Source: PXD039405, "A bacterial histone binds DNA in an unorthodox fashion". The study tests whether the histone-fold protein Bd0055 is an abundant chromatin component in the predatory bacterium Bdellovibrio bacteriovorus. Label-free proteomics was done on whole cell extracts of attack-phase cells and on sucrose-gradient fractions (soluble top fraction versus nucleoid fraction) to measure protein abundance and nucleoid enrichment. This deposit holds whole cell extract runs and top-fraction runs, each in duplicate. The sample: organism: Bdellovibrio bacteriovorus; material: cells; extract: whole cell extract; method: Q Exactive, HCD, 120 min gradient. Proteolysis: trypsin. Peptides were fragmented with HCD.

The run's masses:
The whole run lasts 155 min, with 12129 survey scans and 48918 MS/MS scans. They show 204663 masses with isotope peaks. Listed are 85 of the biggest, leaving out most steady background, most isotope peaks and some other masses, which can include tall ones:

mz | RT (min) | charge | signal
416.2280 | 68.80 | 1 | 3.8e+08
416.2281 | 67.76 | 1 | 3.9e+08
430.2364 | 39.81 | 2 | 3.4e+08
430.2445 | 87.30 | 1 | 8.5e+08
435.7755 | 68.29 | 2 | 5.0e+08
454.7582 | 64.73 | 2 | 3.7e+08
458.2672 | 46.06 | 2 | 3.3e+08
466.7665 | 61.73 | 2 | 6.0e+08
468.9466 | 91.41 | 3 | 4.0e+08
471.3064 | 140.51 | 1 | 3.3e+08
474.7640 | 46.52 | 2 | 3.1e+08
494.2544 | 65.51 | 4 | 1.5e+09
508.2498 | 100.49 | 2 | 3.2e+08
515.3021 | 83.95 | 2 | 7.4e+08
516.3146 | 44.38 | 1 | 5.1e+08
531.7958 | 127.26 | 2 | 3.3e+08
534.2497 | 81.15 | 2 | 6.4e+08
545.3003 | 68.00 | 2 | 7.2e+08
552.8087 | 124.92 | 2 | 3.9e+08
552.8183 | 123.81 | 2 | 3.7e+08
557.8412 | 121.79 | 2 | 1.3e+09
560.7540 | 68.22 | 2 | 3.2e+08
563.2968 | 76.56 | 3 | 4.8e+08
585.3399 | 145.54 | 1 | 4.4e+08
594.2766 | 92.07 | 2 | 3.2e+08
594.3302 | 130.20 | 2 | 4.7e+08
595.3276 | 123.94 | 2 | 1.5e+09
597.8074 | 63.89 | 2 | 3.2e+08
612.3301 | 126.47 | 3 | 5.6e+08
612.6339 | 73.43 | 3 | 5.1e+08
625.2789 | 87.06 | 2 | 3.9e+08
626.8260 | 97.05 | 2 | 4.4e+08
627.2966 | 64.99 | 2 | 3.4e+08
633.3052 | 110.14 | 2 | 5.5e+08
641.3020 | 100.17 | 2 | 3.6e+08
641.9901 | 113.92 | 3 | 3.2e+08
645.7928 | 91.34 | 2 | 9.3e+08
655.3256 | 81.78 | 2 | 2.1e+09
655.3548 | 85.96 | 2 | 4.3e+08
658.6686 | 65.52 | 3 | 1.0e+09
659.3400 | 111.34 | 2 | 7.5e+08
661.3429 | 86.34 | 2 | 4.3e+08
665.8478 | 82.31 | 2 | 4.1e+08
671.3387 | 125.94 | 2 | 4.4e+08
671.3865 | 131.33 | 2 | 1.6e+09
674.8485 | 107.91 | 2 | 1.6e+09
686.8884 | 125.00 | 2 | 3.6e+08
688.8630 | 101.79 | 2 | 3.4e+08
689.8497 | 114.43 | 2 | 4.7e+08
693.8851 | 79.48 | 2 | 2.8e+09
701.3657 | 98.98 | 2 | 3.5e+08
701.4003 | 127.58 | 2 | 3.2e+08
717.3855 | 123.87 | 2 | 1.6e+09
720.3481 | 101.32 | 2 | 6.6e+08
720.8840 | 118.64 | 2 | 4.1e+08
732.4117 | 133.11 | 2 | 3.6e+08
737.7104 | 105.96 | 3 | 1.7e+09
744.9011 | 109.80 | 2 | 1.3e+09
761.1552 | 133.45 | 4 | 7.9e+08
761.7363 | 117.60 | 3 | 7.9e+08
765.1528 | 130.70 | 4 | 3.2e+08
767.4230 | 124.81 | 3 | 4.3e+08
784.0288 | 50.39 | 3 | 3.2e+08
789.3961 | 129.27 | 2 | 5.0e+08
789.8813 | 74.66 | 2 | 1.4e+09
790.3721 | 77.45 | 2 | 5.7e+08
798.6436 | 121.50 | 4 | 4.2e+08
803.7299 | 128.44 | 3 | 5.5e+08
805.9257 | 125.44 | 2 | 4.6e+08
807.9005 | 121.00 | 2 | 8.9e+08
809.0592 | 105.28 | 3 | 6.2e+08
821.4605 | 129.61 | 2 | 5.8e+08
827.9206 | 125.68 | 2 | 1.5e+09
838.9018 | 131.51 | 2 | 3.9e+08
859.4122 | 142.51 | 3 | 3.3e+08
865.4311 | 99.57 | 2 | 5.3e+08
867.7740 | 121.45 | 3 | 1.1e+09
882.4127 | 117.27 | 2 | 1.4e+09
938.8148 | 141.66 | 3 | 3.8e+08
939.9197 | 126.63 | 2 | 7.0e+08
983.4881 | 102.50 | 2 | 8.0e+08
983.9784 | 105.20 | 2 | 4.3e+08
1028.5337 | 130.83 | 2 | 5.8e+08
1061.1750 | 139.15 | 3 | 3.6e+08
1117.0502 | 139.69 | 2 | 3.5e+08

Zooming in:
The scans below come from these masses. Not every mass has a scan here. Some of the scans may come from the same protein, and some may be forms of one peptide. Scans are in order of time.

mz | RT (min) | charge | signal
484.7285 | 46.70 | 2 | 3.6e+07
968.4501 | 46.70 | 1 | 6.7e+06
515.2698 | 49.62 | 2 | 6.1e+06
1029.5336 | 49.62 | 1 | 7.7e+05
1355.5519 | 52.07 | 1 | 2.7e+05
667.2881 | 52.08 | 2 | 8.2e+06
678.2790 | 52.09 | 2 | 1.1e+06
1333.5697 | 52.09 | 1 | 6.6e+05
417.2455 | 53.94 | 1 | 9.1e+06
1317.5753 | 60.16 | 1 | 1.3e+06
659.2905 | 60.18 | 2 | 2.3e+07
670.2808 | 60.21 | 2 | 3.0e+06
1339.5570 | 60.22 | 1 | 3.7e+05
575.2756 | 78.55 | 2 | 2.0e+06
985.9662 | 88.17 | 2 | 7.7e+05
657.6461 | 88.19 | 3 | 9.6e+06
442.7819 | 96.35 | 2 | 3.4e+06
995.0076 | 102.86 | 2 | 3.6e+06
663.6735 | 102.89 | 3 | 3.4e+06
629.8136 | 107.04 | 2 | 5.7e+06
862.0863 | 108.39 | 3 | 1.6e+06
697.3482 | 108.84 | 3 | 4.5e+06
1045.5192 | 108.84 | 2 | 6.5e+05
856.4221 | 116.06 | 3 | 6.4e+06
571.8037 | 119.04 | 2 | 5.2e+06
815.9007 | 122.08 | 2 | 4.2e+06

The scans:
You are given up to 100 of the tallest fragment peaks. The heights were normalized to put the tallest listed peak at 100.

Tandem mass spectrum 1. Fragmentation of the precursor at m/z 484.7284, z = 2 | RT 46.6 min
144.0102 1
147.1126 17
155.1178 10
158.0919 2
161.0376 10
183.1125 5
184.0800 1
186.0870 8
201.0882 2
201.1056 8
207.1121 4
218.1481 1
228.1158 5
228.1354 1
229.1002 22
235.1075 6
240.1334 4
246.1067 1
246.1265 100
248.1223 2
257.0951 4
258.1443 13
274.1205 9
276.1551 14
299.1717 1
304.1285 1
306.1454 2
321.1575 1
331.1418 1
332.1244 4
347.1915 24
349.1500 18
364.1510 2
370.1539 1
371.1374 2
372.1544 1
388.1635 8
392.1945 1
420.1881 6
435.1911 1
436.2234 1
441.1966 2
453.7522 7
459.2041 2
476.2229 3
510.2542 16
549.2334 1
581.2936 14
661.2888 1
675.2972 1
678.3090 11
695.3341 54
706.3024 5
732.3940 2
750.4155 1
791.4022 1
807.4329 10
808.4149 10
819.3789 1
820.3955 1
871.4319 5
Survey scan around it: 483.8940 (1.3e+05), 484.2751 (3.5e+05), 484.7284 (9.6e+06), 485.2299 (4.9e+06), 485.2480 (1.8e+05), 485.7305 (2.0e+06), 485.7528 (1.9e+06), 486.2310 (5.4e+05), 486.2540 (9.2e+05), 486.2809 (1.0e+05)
Ions assigned: 147.1126 y1+ +K; 276.1551 y2+ +E; 347.1915 y3+ +A; 510.2542 y4+ +Y; 581.2936 y5+ +A; 695.3341 y6+ +N; 808.4149 y7+ +L; 274.1205 b2+ +C(cam)L; 388.1635 b3+ +N; 459.2041 b4+ +A; 258.1443 y2-H2O+; 678.3090 y6-NH3+; 370.1539 b3-H2O+; 371.1374 b3-NH3+; 675.2972 b6-H2O+; 246.1265 a2+; 158.0919 int(NA-CO); 186.0870 int(NA); 201.0882 int(AE); 207.1121 int(AY-CO); 228.1354 int(LN); 235.1075 int(AY); 299.1717 int(LNA); 306.1454 int(AYA); 349.1500 int(NAY); 364.1510 int(YAE); 420.1881 int(NAYA)
Likeliest peptide: C(cam)LNAYAEK - confident
From: Large ribosomal subunit protein uL10 (rplJ, Q6MJ05)

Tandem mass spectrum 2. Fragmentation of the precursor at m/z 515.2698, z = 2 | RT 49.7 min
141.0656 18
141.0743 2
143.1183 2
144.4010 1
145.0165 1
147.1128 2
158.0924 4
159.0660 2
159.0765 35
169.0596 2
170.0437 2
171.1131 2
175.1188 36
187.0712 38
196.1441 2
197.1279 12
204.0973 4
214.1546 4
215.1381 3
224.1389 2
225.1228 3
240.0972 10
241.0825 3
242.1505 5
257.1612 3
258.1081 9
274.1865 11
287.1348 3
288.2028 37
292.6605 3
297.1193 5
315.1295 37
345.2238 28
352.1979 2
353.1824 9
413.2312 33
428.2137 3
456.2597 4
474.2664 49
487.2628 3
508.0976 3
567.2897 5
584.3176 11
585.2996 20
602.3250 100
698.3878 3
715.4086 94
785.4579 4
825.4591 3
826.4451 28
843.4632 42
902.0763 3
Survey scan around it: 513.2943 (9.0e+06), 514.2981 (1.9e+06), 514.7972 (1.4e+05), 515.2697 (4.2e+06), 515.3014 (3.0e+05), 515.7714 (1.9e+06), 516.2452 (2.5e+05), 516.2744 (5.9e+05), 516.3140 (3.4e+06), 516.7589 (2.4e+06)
Ions assigned: 175.1188 y1+ +R; 274.1865 y2+ +V; 345.2238 y3+ +A; 474.2664 y4+ +E; 602.3250 y5+ +Q; 715.4086 y6+ +L; 843.4632 y7+ +Q; 187.0712 b2+ +GE; 315.1295 b3+ +Q; 428.2137 b4+ +L; 158.0924 y1-NH3+; 257.1612 y2-NH3+; 456.2597 y4-H2O+; 584.3176 y5-H2O+; 585.2996 y5-NH3+; 292.6605 y5-H2O++; 698.3878 y6-NH3+; 825.4591 y7-H2O+; 826.4451 y7-NH3+; 413.2312 y7-H2O++; 169.0596 b2-H2O+; 297.1193 b3-H2O+; 159.0765 a2+; 287.1348 a3+; 143.1183 int(AV-CO); 171.1131 int(AV); 214.1546 int(QL-CO); 240.0972 int(EQ-H2O); 242.1505 int(QL); 258.1081 int(EQ)
Likeliest peptide: GEQLQEAVR - confident
From: Uncharacterized protein (Bd3757, Q6MH08)

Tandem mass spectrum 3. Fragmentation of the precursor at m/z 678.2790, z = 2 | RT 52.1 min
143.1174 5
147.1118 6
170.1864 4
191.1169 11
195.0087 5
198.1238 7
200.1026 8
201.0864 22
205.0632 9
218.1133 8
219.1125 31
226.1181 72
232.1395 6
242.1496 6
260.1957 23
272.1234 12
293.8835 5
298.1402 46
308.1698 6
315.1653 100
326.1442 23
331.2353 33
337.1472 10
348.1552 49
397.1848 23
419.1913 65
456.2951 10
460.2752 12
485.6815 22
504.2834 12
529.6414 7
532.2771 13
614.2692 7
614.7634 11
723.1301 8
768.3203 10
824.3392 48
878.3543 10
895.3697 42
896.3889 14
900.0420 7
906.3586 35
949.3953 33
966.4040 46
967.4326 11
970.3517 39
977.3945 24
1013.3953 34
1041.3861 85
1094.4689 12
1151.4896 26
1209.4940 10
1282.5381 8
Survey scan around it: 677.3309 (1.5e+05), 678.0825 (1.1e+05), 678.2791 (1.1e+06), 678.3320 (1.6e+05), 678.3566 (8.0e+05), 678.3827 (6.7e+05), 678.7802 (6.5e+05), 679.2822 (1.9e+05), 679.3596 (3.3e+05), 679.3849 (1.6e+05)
Ions assigned: 218.1133 y2+ +QA; 315.1653 y3+ +P; 824.3392 y8+; 895.3697 y9+ +A; 966.4040 y10+ +A; 1094.4689 y12+ +GA; 1151.4896 y13+ +G; 205.0632 b2+ +M(ox)G; 970.3517 b11+; 1041.3861 b12+ +A; 200.1026 y2-H2O+; 201.0864 y2-NH3+; 298.1402 y3-NH3+; 878.3543 y9-NH3+; 326.1442 b5-CH4SO+; 397.1848 b6-CH4SO+; 906.3586 b11-CH4SO+; 977.3945 b12-CH4SO+; 1013.3953 a12+; 198.1238 int(PQ-CO); 226.1181 int(PQ)
Likeliest peptide: M(ox)GGGAAAGTEEAPQA with a sodium ion in place of a proton (+21.982 Da); the site is not settled - probable
From: Large ribosomal subunit protein uL10 (rplJ, Q6MJ05)

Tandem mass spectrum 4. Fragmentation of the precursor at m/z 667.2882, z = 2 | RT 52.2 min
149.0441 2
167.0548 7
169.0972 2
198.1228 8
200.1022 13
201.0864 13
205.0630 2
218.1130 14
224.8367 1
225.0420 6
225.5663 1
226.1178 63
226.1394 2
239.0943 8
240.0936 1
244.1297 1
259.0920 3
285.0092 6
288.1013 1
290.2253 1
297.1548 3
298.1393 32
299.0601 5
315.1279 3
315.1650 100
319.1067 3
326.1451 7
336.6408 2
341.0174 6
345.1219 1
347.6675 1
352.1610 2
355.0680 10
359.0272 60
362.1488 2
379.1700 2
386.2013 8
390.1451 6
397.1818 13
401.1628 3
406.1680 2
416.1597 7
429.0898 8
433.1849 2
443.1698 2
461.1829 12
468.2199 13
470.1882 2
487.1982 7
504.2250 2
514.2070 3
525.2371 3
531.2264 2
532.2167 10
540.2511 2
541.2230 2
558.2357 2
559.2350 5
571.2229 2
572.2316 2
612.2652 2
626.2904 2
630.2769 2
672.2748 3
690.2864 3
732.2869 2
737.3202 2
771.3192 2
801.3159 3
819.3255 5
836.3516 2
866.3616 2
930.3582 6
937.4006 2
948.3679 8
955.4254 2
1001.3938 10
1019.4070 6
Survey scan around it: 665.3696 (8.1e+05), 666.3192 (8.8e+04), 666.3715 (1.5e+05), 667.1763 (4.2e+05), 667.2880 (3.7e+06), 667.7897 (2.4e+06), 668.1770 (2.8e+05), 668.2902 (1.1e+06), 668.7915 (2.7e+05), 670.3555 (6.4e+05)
Relative to scan 3, this peptide measures about 21.98 Da lighter. The peaks in common include scan 3's b2+, y2+ and y3+. Shifted by that mass: that scan's b11+ to 948.3679, b12+ to 1019.4070.
Ions assigned: 218.1130 y2+ +QA; 315.1650 y3+ +P; 386.2013 y4+ +A; 205.0630 b2+ +M(ox)G; 319.1067 b4+ +GG; 390.1451 b5+ +A; 461.1829 b6+ +A; 532.2167 b7+ +A; 690.2864 b9+ +GT; 819.3255 b10+ +E; 948.3679 b11+ +E; 1019.4070 b12+ +A; 200.1022 y2-H2O+; 201.0864 y2-NH3+; 297.1548 y3-H2O+; 298.1393 y3-NH3+; 326.1451 b5-CH4SO+; 397.1818 b6-CH4SO+; 443.1698 b6-H2O+; 468.2199 b7-CH4SO+; 514.2070 b7-H2O+; 525.2371 b8-CH4SO+; 571.2229 b8-H2O+; 626.2904 b9-CH4SO+; 672.2748 b9-H2O+; 801.3159 b10-H2O+; 930.3582 b11-H2O+; 1001.3938 b12-H2O+; 362.1488 a5+; 433.1849 a6+; 504.2250 a7+; 169.0972 int(AP); 198.1228 int(PQ-CO); 226.1178 int(PQ); 259.0920 int(EE)
Likeliest peptide: M(ox)GGGAAAGTEEAPQA - confident
From: Large ribosomal subunit protein uL10 (rplJ, Q6MJ05)

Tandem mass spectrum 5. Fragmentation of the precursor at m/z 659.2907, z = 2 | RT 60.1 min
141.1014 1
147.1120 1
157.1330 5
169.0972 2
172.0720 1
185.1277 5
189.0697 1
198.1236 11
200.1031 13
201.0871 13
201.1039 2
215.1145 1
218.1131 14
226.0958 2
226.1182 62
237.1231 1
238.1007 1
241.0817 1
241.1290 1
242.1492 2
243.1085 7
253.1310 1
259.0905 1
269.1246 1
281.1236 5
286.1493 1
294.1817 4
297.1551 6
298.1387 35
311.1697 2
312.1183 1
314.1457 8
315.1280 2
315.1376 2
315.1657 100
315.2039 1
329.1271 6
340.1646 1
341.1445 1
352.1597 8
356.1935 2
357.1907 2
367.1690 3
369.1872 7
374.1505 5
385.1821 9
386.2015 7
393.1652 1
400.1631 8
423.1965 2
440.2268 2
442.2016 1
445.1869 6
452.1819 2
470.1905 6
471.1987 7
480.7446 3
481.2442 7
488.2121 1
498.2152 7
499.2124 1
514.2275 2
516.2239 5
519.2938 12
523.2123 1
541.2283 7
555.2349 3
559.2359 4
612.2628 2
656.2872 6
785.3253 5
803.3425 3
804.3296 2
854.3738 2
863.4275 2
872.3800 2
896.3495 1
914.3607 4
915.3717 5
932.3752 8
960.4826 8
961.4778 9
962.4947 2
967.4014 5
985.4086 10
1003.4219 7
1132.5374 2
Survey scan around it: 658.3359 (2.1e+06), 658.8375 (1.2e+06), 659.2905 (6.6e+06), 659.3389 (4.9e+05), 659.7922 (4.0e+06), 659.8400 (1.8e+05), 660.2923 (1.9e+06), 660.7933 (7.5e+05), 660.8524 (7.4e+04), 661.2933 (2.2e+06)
Against scan 4, the neutral mass is about 15.99 Da lighter. Recurring here: that scan's y2+, y3+ and y4+. Shifted by that mass: that scan's b2+ to 189.0697, b5+ to 374.1505, b6+ to 445.1869, b7+ to 516.2239, b10+ to 803.3425.
Ions assigned: 218.1131 y2+ +QA; 315.1657 y3+ +P; 386.2015 y4+ +A; 189.0697 b2+ +MG; 374.1505 b5+ +GGA; 445.1869 b6+ +A; 516.2239 b7+ +A; 803.3425 b10+ +GTE; 932.3752 b11+ +E; 1003.4219 b12+ +A; 200.1031 y2-H2O+; 201.0871 y2-NH3+; 297.1551 y3-H2O+; 298.1387 y3-NH3+; 498.2152 b7-H2O+; 555.2349 b8-H2O+; 656.2872 b9-H2O+; 785.3253 b10-H2O+; 914.3607 b11-H2O+; 985.4086 b12-H2O+; 141.1014 int(AP-CO); 169.0972 int(AP); 172.0720 int(GGG); 198.1236 int(PQ-CO); 226.1182 int(PQ); 241.0817 int(EE-H2O); 243.1085 int(GGGA); 259.0905 int(EE); 201.1039 y2-H2O+ isotope; 915.3717 b11-H2O+ isotope
Likeliest peptide: MGGGAAAGTEEAPQA - confident
From: Large ribosomal subunit protein uL10 (rplJ, Q6MJ05)
Probable second peptide in the scan: LAGNPSQEPQFK, charge 2, m/z 658.34; its peaks: 147.1120 y1+; 185.1277 b2+; 242.1492 b3+; 294.1817 y2+; 356.1935 b4+; 519.2938 y4+; 863.4275 y7+; 960.4826 y8+

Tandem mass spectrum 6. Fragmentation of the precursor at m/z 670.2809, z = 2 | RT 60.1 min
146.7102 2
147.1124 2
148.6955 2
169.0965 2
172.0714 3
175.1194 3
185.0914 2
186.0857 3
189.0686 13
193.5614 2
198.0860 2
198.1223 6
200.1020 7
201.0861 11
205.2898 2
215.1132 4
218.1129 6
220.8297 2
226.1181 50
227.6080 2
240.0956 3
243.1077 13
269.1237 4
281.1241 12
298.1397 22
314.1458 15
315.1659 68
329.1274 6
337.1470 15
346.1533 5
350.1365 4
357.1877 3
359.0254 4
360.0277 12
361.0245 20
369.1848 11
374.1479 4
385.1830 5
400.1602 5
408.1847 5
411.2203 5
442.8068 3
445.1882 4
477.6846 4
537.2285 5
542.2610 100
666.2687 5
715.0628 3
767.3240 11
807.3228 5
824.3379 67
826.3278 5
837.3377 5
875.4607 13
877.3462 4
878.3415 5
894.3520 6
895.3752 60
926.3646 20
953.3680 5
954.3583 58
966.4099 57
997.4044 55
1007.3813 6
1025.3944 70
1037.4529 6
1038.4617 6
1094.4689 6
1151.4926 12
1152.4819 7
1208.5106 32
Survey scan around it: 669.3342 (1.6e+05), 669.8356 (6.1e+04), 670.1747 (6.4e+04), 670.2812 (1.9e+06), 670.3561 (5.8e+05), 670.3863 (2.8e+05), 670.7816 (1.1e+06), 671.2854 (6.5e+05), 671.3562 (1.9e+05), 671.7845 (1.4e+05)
Compared with scan 3, this peptide measures about 16.00 Da lighter. Shared peaks include that scan's y2+, y3+, y8+, y9+, y10+, y12+ and y13+. Moved by the same mass: scan 3's b2+ to 189.0686, b11+ to 954.3583, b12+ to 1025.3944.
Ions assigned: 218.1129 y2+ +QA; 315.1659 y3+ +P; 537.2285 y5+ +E(na)A; 666.2687 y6+ +E; 767.3240 y7+ +T; 824.3379 y8+ +G; 895.3752 y9+ +A; 966.4099 y10+ +A; 1037.4529 y11+ +A; 1094.4689 y12+ +G; 1151.4926 y13+ +G; 1208.5106 y14+ +G; 189.0686 b2+ +MG; 374.1479 b5+ +GGA; 445.1882 b6+ +A; 954.3583 b11+; 1025.3944 b12+ +A; 200.1020 y2-H2O+; 201.0861 y2-NH3+; 298.1397 y3-NH3+; 878.3415 y9-NH3+; 1007.3813 b12-H2O+; 346.1533 a5+; 926.3646 a11+; 997.4044 a12+; 169.0965 int(AP); 172.0714 int(GGG); 186.0857 int(GGA); 198.1223 int(PQ-CO); 226.1181 int(PQ); 243.1077 int(GGGA); 1038.4617 y11+ isotope
Likeliest peptide: MGGGAAAGTEEAPQA + a sodium ion in place of a proton (+21.982 Da) (site open) - probable
From: Large ribosomal subunit protein uL10 (rplJ, Q6MJ05)

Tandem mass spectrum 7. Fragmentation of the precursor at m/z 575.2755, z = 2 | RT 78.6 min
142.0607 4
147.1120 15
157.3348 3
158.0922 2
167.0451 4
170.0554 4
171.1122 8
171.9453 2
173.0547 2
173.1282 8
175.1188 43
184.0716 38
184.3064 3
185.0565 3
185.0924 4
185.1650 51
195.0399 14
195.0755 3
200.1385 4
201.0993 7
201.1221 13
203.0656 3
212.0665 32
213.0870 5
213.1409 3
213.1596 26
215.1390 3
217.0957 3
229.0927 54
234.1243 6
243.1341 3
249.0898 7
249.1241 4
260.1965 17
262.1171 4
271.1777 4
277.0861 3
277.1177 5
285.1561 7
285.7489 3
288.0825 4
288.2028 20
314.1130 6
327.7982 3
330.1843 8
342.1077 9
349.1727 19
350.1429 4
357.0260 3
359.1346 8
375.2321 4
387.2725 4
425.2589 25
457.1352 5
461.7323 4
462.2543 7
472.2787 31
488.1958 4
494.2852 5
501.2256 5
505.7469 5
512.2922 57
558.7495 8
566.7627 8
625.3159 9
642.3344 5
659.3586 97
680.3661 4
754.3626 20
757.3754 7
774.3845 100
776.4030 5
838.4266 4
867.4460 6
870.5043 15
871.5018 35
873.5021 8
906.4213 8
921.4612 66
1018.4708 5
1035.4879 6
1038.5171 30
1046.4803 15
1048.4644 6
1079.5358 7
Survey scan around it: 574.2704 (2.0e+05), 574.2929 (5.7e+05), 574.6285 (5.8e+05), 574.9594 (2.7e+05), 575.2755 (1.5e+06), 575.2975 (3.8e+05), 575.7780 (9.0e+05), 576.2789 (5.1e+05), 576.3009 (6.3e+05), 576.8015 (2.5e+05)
Ions assigned: 175.1188 y1+ +R; 288.2028 y2+ +L; 425.2589 y3+ +H; 512.2922 y4+ +S; 659.3586 y5+ +F; 330.1843 y5++; 774.3845 y6+ +D; 921.4612 y7+ +F; 1035.4879 y8+ +N; 229.0927 b2+ +NN; 158.0922 y1-NH3+; 271.1777 y2-NH3+; 494.2852 y4-H2O+; 642.3344 y5-NH3+; 1018.4708 y8-NH3+; 212.0665 b2-NH3+; 359.1346 b3-NH3+; 201.0993 a2+; 566.7627 precursor-NH3++; 234.1243 int(NF-CO); 262.1171 int(NF)
Likeliest peptide: NNFDFSHLR - confident
From: Uncharacterized protein (Bd3757, Q6MH08)

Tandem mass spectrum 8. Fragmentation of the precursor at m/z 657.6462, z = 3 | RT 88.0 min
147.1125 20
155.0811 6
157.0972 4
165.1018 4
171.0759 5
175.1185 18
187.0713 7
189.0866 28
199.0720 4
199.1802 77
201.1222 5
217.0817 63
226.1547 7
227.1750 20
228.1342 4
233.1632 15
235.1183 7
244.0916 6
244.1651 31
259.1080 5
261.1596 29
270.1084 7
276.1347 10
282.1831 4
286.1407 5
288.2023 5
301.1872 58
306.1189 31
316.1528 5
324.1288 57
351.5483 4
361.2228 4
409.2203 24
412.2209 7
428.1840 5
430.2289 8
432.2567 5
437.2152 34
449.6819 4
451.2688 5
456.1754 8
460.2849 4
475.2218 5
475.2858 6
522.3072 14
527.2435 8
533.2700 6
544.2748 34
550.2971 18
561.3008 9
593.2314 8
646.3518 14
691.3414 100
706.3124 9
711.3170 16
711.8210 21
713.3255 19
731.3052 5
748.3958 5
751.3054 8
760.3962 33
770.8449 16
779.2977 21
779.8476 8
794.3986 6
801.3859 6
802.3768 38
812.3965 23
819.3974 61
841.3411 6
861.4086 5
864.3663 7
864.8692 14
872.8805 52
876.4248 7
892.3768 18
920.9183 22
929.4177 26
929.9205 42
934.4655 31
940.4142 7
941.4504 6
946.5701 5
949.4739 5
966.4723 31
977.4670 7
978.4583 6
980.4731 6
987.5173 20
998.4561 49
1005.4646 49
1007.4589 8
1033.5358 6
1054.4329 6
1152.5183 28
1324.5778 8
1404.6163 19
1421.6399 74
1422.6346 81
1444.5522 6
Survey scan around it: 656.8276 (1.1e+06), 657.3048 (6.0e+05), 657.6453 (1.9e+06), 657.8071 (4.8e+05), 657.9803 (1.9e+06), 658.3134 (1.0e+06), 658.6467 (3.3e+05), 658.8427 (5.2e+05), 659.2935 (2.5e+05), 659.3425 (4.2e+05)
Ions assigned: 147.1125 y1+ +K; 244.1651 y2+ +P; 301.1872 y3+ +G; 430.2289 y4+ +E; 544.2748 y5+ +N; 691.3414 y6+ +F; 966.4723 y8+ +FQ; 1324.5778 y12+; 1421.6399 y13+ +P; 711.3170 y13++; 779.8476 y14++ +H; 872.8805 y16++ +GE; 929.4177 y17++ +L; 227.1750 b2+ +IL; 550.2971 b5+ +GEH; 819.3974 b8+ +PGD; 876.4248 b9+ +G; 1005.4646 b10+ +E; 1152.5183 b11+ +F; 226.1547 y2-H2O+; 412.2209 y4-H2O+; 527.2435 y5-NH3+; 802.3768 y7-NH3+; 475.2218 y8-NH3++; 1404.6163 y13-NH3+; 770.8449 y14-H2O++; 864.3663 y16-NH3++; 920.9183 y17-NH3++; 801.3859 b8-H2O+; 199.1802 a2+; 977.4670 a10+; 155.0811 int(PG); 187.0713 int(GE); 235.1183 int(HP); 244.0916 int(NE); 270.1084 int(PGD); 276.1347 int(FQ); 306.1189 int(GEH-H2O); 324.1288 int(GEH); 437.2152 int(LGEH); 456.1754 int(PGDGE); 711.8210 y13++ isotope; 864.8692 y16-NH3++ isotope; 929.9205 y17++ isotope; 1422.6346 y13+ isotope
Likeliest peptide: ILGEHPGDGEFQFNEGPK - confident
From: Uncharacterized protein (Bd3757, Q6MH08)

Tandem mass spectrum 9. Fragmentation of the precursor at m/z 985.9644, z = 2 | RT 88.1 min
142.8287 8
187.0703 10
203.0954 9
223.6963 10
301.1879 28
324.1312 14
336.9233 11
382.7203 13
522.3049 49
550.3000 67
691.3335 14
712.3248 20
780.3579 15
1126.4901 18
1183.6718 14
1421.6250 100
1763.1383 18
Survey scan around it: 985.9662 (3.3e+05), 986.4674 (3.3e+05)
Same neutral mass as scan 8, at another charge and at about the same time. The peaks in common include that scan's b5+, y3+, y6+ and y13+.
Ions assigned: 301.1879 y3+ +GPK; 691.3335 y6+ +FNE; 1421.6250 y13+; 550.3000 b5+; 522.3049 a5+; 187.0703 int(GE); 324.1312 int(GEH)
Likeliest peptide: ILGEHPGDGEFQFNEGPK - possible
From: Uncharacterized protein (Bd3757, Q6MH08), if the peptide is right

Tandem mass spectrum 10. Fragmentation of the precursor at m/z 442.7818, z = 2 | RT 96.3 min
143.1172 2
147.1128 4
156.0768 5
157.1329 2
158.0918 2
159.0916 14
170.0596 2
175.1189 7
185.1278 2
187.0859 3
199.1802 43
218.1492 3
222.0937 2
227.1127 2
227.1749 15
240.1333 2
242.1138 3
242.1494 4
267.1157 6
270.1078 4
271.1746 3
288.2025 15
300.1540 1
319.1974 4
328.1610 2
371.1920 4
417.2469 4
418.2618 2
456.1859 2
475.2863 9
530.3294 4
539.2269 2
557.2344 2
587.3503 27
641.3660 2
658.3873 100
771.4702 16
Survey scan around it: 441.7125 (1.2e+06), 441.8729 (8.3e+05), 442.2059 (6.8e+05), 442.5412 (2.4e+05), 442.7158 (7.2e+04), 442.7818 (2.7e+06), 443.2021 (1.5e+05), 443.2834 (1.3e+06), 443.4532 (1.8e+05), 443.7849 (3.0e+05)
Ions assigned: 175.1189 y1+ +R; 288.2025 y2+ +I; 417.2469 y3+ +E; 530.3294 y4+ +L; 587.3503 y5+ +G; 658.3873 y6+ +A; 771.4702 y7+ +L; 227.1749 b2+ +LL; 158.0918 y1-NH3+; 271.1746 y2-NH3+; 641.3660 y6-NH3+; 199.1802 a2+; 157.1329 int(LA-CO); 185.1278 int(LA); 242.1494 int(LAG); 300.1540 int(GLE); 371.1920 int(AGLE)
Likeliest peptide: LLAGLEIR - confident
From: Uncharacterized protein (Bd3757, Q6MH08)

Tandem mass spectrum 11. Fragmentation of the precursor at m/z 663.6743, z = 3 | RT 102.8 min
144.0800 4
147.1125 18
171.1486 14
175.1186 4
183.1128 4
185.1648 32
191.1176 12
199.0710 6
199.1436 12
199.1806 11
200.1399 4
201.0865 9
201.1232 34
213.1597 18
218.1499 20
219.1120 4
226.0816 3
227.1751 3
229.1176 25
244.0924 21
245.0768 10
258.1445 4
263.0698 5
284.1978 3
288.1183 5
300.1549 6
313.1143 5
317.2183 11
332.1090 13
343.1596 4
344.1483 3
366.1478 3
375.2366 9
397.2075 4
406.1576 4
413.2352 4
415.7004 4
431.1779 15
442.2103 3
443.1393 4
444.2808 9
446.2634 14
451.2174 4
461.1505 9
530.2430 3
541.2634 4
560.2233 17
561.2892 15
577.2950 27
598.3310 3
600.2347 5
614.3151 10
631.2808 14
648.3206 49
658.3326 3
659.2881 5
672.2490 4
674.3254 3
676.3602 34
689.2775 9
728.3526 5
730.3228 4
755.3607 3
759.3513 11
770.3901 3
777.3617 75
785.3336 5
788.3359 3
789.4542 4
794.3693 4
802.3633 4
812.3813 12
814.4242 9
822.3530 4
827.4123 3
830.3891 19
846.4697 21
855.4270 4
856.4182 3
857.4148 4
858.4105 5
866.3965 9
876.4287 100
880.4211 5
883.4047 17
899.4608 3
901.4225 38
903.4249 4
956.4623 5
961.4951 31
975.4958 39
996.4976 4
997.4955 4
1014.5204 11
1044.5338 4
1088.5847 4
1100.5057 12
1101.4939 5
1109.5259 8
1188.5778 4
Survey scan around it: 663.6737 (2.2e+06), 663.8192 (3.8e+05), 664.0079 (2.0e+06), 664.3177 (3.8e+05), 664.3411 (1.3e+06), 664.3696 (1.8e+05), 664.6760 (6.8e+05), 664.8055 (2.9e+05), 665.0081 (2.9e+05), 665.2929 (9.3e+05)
Ions assigned: 147.1125 y1+ +K; 218.1499 y2+ +A; 317.2183 y3+ +V; 446.2634 y4+ +E; 561.2892 y5+ +D; 648.3206 y6+ +S; 777.3617 y7+ +E; 876.4287 y8+ +V; 975.4958 y9+ +V; 1088.5847 y10+ +L; 213.1597 b2+ +LV; 614.3151 b6+; 830.3891 b8+ +SE; 901.4225 b9+ +A; 200.1399 y2-H2O+; 201.1232 y2-NH3+; 759.3513 y7-H2O+; 880.4211 y17-NH3++; 812.3813 b8-H2O+; 996.4976 b10-H2O+; 185.1648 a2+; 171.1486 int(VV-CO); 199.1436 int(VV); 201.0865 int(EA); 226.0816 int(NE-H2O); 229.1176 int(VE); 244.0924 int(NE); 245.0768 int(DE); 284.1978 int(ALV); 288.1183 int(ESA); 300.1549 int(EVA); 332.1090 int(ESD); 343.1596 int(VNE); 431.1779 int(VESD); 461.1505 int(ESDE); 997.4955 b10-H2O+ isotope
Likeliest peptide: LVNESASEALVVESDEVAK - confident
From: Uncharacterized protein (Bd3757, Q6MH08)

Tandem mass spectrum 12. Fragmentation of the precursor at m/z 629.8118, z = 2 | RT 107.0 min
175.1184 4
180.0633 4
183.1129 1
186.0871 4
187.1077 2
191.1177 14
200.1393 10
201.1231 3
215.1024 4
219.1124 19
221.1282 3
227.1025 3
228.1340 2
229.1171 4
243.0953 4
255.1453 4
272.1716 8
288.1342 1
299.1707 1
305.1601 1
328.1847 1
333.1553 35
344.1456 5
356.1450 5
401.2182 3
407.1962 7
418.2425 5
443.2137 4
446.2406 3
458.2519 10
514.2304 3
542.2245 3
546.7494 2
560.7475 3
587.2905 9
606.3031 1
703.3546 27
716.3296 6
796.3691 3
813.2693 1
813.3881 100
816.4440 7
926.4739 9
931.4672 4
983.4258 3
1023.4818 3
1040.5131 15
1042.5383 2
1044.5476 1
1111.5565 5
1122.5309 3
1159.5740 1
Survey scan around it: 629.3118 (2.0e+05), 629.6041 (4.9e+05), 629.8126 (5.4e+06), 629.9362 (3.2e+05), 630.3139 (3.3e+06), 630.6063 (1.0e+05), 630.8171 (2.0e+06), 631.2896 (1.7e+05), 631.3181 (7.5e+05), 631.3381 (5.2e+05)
Ions assigned: 175.1184 y1+ +R; 272.1716 y2+ +P; 458.2519 y3+ +W; 587.2905 y4+ +E; 716.3296 y5+ +E; 813.3881 y6+ +P; 407.1962 y6++; 926.4739 y7+ +L; 1040.5131 y8+ +N; 1111.5565 y9+ +A; 219.1124 b2+ +FA; 333.1553 b3+ +N; 446.2406 b4+ +L; 255.1453 y2-NH3+; 796.3691 y6-NH3+; 1023.4818 y8-NH3+; 191.1177 a2+; 305.1601 a3+; 418.2425 a4+; 186.0871 int(AN); 200.1393 int(NL-CO); 227.1025 int(PE); 228.1340 int(NL); 299.1707 int(ANL); 356.1450 int(PEE); 542.2245 int(PEEW)
Likeliest peptide: FANLPEEWPR - confident
From: Uncharacterized protein (Bd3757, Q6MH08)
Probable second peptide in the scan: VDLDLPTMQAR, charge 2, m/z 629.83; its peaks: 215.1024 b2+; 328.1847 b3+; 443.2137 b4+; 606.3031 y5+; 703.3546 y6+; 816.4440 y7+; 931.4672 y8+; 1044.5476 y9+; 1159.5740 y10+

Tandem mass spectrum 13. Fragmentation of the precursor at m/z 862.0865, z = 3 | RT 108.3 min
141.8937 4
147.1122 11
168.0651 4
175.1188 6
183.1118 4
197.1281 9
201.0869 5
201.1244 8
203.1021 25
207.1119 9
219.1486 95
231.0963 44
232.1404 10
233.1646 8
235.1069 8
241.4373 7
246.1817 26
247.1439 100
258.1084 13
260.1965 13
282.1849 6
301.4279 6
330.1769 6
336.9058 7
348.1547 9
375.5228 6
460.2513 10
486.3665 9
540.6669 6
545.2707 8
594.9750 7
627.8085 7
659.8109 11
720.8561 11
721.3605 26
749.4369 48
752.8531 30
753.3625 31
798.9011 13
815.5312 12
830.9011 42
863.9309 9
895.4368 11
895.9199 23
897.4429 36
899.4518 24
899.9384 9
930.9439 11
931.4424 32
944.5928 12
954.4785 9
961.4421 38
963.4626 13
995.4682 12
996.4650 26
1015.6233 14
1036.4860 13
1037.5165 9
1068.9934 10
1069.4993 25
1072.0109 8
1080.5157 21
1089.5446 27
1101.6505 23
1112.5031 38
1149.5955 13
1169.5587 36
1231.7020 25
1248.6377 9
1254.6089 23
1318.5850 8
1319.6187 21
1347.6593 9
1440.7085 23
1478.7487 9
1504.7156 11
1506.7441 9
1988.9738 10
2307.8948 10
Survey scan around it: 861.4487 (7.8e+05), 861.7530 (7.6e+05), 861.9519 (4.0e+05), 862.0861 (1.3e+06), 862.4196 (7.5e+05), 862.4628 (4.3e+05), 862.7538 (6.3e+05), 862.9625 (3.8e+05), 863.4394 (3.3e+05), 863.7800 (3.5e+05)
Ions assigned: 175.1188 y1+ +R; 232.1404 y2+ +G; 460.2513 y4+ +VE; 961.4421 y8+; 1089.5446 y9+ +K; 545.2707 y9++; 1318.5850 y12+ +GGD; 659.8109 y12++; 1504.7156 y14+ +SV; 752.8531 y14++; 830.9011 y16++ +GV; 895.4368 y17++ +E; 930.9439 y18++ +A; 995.4682 y19++ +E; 1068.9934 y20++ +F; 1112.5031 y21++ +S; 247.1439 b2+ +VF; 897.4429 y8-CH4SO+; 1254.6089 y12-CH4SO+; 627.8085 y12-CH4SO++; 1440.7085 y14-CH4SO+; 720.8561 y14-CH4SO++; 798.9011 y16-CH4SO++; 963.4626 y19-CH4SO++; 1080.5157 y21-CH4SO++; 219.1486 a2+; 258.1084 int(AEG); 348.1547 int(FEA); 721.3605 y14-CH4SO++ isotope; 931.4424 y18++ isotope; 1069.4993 y20++ isotope
Likeliest peptide: VFLSFEAEGVSVGGDKPQM(ox)EVEGR as its M+1 isotope - confident
From: Uncharacterized protein (Bd3757, Q6MH08)

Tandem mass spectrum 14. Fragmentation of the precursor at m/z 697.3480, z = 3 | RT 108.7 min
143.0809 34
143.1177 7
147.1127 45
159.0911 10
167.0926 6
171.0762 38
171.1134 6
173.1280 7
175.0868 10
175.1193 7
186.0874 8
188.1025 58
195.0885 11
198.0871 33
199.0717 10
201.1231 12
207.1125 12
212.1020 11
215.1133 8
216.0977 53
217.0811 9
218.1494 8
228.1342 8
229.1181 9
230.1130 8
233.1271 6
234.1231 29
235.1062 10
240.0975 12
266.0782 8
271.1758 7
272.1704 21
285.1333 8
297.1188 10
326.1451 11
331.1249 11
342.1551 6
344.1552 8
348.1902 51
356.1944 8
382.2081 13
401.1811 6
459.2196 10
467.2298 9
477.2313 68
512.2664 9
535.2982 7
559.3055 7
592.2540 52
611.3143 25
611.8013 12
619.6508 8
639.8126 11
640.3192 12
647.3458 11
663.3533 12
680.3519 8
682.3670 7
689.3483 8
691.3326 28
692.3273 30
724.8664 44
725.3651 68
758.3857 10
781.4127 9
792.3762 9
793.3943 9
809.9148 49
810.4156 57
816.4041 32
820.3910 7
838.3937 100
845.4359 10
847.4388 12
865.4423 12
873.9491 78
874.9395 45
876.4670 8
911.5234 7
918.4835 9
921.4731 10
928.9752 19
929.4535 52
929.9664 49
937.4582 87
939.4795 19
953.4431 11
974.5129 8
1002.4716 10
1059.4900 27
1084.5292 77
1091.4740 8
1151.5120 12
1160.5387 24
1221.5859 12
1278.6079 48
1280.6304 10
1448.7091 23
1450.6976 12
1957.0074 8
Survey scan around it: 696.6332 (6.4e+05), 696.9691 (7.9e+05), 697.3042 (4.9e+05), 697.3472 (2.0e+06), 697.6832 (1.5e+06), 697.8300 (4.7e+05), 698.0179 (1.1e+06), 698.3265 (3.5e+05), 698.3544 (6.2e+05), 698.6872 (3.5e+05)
Ions assigned: 147.1127 y1+ +K; 348.1902 y4+ +GGS; 477.2313 y5+ +E; 592.2540 y6+ +D; 691.3326 y7+ +V; 838.3937 y8+ +F; 937.4582 y9+ +V; 1084.5292 y10+ +F; 1221.5859 y11+ +H; 1278.6079 y12+ +G; 639.8126 y12++; 1448.7091 y14+ +GL; 724.8664 y14++; 781.4127 y15++ +I; 809.9148 y16++ +G; 845.4359 y17++ +A; 873.9491 y18++ +G; 216.0977 b2+ +NT; 344.1552 b3+ +Q; 401.1811 b4+ +G; 459.2196 y5-H2O+; 230.1130 y5-H2O++; 820.3910 y8-H2O+; 865.4423 y18-NH3++; 928.9752 y19-H2O++; 929.4535 y19-NH3++; 198.0871 b2-H2O+; 199.0717 b2-NH3+; 326.1451 b3-H2O+; 188.1025 a2+; 143.1177 int(GI-CO); 167.0926 int(GH-CO); 171.1134 int(GI); 186.0874 int(QG); 195.0885 int(GH); 228.1342 int(GIG); 285.1333 int(HF); 331.1249 int(EGGS); 342.1551 int(GHF); 640.3192 y12++ isotope; 725.3651 y14++ isotope; 810.4156 y16++ isotope
Likeliest peptide: NTQGAGIGLGHFVFVDEGGSK - confident
From: Uncharacterized protein (Bd3757, Q6MH08)

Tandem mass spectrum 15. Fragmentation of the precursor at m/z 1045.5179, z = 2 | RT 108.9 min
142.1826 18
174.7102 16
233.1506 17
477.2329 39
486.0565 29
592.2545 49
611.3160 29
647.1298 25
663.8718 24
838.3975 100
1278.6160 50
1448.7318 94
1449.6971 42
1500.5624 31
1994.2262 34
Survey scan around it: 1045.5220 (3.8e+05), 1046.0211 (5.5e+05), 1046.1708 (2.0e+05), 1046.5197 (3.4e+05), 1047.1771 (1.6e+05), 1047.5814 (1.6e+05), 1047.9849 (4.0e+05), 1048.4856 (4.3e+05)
Same neutral mass as scan 14, in a different charge state and at about the same time. The peaks in common include that scan's y5+, y6+, y8+, y12+ and y14+.
Ions assigned: 477.2329 y5+; 592.2545 y6+ +D; 838.3975 y8+ +FV; 1278.6160 y12+; 1448.7318 y14+ +GL
Likeliest peptide: NTQGAGIGLGHFVFVDEGGSK - probable
From: Uncharacterized protein (Bd3757, Q6MH08)

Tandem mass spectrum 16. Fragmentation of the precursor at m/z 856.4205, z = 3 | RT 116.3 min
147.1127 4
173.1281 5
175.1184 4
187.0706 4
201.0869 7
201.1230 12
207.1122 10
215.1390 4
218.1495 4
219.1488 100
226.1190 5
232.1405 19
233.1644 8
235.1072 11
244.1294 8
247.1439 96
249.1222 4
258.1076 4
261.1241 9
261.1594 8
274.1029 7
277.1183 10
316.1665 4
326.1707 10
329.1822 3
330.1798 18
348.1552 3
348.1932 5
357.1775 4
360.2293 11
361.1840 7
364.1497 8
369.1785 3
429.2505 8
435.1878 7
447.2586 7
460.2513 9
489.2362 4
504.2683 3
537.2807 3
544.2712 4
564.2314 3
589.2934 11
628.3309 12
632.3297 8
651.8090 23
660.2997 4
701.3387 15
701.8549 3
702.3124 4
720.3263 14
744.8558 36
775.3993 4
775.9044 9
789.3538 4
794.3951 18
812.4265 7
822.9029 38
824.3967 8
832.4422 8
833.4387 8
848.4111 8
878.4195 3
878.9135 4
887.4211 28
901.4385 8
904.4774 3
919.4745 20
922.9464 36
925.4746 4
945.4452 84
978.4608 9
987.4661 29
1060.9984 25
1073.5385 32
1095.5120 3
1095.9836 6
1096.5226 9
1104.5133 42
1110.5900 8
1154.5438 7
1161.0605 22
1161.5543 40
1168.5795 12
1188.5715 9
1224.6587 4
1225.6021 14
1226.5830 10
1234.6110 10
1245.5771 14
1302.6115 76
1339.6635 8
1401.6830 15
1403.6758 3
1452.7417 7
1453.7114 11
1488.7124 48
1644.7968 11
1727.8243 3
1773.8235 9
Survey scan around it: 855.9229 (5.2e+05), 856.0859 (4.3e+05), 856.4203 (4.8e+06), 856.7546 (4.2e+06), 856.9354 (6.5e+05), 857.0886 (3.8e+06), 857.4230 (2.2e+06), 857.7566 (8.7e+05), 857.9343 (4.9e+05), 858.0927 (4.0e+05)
Ions assigned: 175.1184 y1+ +R; 232.1405 y2+ +G; 361.1840 y3+ +E; 460.2513 y4+ +V; 589.2934 y5+ +E; 720.3263 y6+ +M; 945.4452 y8+ +PQ; 1073.5385 y9+ +K; 537.2807 y9++; 1188.5715 y10+ +D; 1245.5771 y11+ +G; 1302.6115 y12+ +G; 651.8090 y12++; 1401.6830 y13+ +V; 701.3387 y13++; 1488.7124 y14+ +S; 744.8558 y14++; 1644.7968 y16+ +GV; 822.9029 y16++; 1773.8235 y17+ +E; 887.4211 y17++; 922.9464 y18++ +A; 987.4661 y19++ +E; 1060.9984 y20++ +F; 1104.5133 y21++ +S; 1161.0605 y22++ +L; 1234.6110 y23++ +F; 247.1439 b2+ +VF; 360.2293 b3+ +L; 447.2586 b4+ +S; 794.3951 b7+ +FEA; 1168.5795 b22++; 702.3124 y6-H2O+; 878.4195 y17-H2O++; 878.9135 y17-NH3++; 978.4608 y19-H2O++; 1095.9836 y21-NH3++; 1225.6021 y23-H2O++; 429.2505 b4-H2O+; 1095.5120 b21-NH3++; 219.1488 a2+; 173.1281 int(LS-CO); 187.0706 int(EG); 201.0869 int(EA); 201.1230 int(LS); 207.1122 int(SF-CO); 226.1190 int(PQ); 233.1644 int(FL-CO); 235.1072 int(SF); 244.1294 int(DK); 249.1222 int(FE-CO); 258.1076 int(AEG); 261.1594 int(FL); 277.1183 int(FE); 330.1798 int(FLS-H2O); 348.1552 int(FEA); 348.1932 int(FLS); 357.1775 int(AEGV); 364.1497 int(SFE); 435.1878 int(SFEA); 1161.5543 y22++ isotope
Likeliest peptide: VFLSFEAEGVSVGGDKPQMEVEGR - confident
From: Uncharacterized protein (Bd3757, Q6MH08)

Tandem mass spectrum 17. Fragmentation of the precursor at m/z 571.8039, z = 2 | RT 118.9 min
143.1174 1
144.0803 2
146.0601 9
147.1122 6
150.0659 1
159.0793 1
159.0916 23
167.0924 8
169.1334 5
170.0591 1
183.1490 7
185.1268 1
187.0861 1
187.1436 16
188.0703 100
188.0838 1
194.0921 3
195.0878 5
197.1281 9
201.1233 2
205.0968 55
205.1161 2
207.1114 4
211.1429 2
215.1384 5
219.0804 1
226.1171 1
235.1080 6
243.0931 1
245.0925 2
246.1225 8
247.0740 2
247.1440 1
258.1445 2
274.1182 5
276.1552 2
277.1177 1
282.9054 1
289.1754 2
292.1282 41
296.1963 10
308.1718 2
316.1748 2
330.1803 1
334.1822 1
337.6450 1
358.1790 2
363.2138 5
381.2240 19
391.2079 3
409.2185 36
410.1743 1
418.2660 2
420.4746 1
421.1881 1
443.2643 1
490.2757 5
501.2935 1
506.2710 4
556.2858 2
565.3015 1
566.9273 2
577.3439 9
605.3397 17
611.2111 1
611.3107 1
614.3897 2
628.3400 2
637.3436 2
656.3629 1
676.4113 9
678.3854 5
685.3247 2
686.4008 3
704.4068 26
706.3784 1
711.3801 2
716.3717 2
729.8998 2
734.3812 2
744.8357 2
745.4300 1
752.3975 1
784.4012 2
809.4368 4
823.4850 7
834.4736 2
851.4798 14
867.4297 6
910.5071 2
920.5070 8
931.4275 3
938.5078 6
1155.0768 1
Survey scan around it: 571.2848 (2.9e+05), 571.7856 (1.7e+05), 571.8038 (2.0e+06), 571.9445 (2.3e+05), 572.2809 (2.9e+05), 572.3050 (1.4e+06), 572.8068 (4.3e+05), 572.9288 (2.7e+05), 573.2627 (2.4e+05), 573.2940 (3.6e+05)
Ions assigned: 205.0968 y1+ +W; 292.1282 y2+ +S; 734.3812 y6+; 215.1384 b2+ +TL; 409.2185 b4+ +GH; 506.2710 b5+ +P; 605.3397 b6+ +V; 704.4068 b7+ +V; 851.4798 b8+ +F; 938.5078 b9+ +S; 187.0861 y1-H2O+; 274.1182 y2-H2O+; 421.1881 y3-H2O+; 716.3717 y6-H2O+; 197.1281 b2-H2O+; 391.2079 b4-H2O+; 686.4008 b7-H2O+; 187.1436 a2+; 381.2240 a4+; 577.3439 a6+; 676.4113 a7+; 823.4850 a8+; 910.5071 a9+; 167.0924 int(GH-CO); 195.0878 int(GH); 207.1114 int(FS-CO); 235.1080 int(FS); 247.1440 int(VF); 296.1963 int(PVV); 308.1718 int(LGH); 443.2643 int(PVVF); 159.0916 imm. W
Likeliest peptide: TLGHPVVFSW - confident
From: Uncharacterized protein (Bd3757, Q6MH08)

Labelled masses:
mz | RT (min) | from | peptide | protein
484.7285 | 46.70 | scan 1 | C(cam)LNAYAEK | rplJ
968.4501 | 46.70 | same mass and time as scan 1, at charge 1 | C(cam)LNAYAEK | rplJ
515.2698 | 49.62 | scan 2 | GEQLQEAVR | Uncharacterized protein (Q6MH08)
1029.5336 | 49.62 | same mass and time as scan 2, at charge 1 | GEQLQEAVR | Uncharacterized protein (Q6MH08)
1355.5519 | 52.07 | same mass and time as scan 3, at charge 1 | M(ox)GGGAAAGTEEAPQA and a sodium ion in place of a proton (+21.982 Da), position not fixed by the fragments | rplJ
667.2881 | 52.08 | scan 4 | M(ox)GGGAAAGTEEAPQA | rplJ
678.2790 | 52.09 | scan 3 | M(ox)GGGAAAGTEEAPQA + a sodium ion in place of a proton (+21.982 Da) (site open) | rplJ
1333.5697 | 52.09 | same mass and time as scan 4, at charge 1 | M(ox)GGGAAAGTEEAPQA | rplJ
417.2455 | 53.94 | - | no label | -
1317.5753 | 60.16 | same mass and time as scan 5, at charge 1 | MGGGAAAGTEEAPQA | rplJ
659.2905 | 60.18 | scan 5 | MGGGAAAGTEEAPQA | rplJ
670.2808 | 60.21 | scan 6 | MGGGAAAGTEEAPQA with a sodium ion in place of a proton (+21.982 Da); the site is not settled | rplJ
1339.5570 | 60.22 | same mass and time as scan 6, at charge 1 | MGGGAAAGTEEAPQA plus a sodium ion in place of a proton (+21.982 Da), site not determined | rplJ
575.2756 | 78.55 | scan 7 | NNFDFSHLR | Uncharacterized protein (Q6MH08)
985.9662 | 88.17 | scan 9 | ILGEHPGDGEFQFNEGPK (uncertain) | Uncharacterized protein (Q6MH08), if the peptide is right
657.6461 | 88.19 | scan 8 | ILGEHPGDGEFQFNEGPK | Uncharacterized protein (Q6MH08)
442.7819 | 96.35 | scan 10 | LLAGLEIR | Uncharacterized protein (Q6MH08)
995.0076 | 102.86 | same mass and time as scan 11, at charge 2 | LVNESASEALVVESDEVAK | Uncharacterized protein (Q6MH08)
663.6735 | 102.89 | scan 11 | LVNESASEALVVESDEVAK | Uncharacterized protein (Q6MH08)
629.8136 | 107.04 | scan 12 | FANLPEEWPR | Uncharacterized protein (Q6MH08)
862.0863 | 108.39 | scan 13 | VFLSFEAEGVSVGGDKPQM(ox)EVEGR as its M+1 isotope | Uncharacterized protein (Q6MH08)
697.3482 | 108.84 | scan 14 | NTQGAGIGLGHFVFVDEGGSK | Uncharacterized protein (Q6MH08)
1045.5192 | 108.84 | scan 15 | NTQGAGIGLGHFVFVDEGGSK | Uncharacterized protein (Q6MH08)
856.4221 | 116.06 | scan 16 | VFLSFEAEGVSVGGDKPQMEVEGR | Uncharacterized protein (Q6MH08)
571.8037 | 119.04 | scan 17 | TLGHPVVFSW | Uncharacterized protein (Q6MH08)
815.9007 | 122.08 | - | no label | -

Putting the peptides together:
- Scans 1, 3, 4, 5 and 6: 2 peptides of Large ribosomal subunit protein uL10 (rplJ, Q6MJ05). These scans cover residues 160-182 of its 182 residues.
- Scans 2, 7, 8, 10, 11, 12, 13, 14, 15, 16 and 17: 9 peptides of Uncharacterized protein (Bd3757, Q6MH08). These scans cover residues 56-73, 76-83, 85-105, 115-138, 158-175, 180-189 and 198-226 of its 226 residues. Scan 9 may belong here too.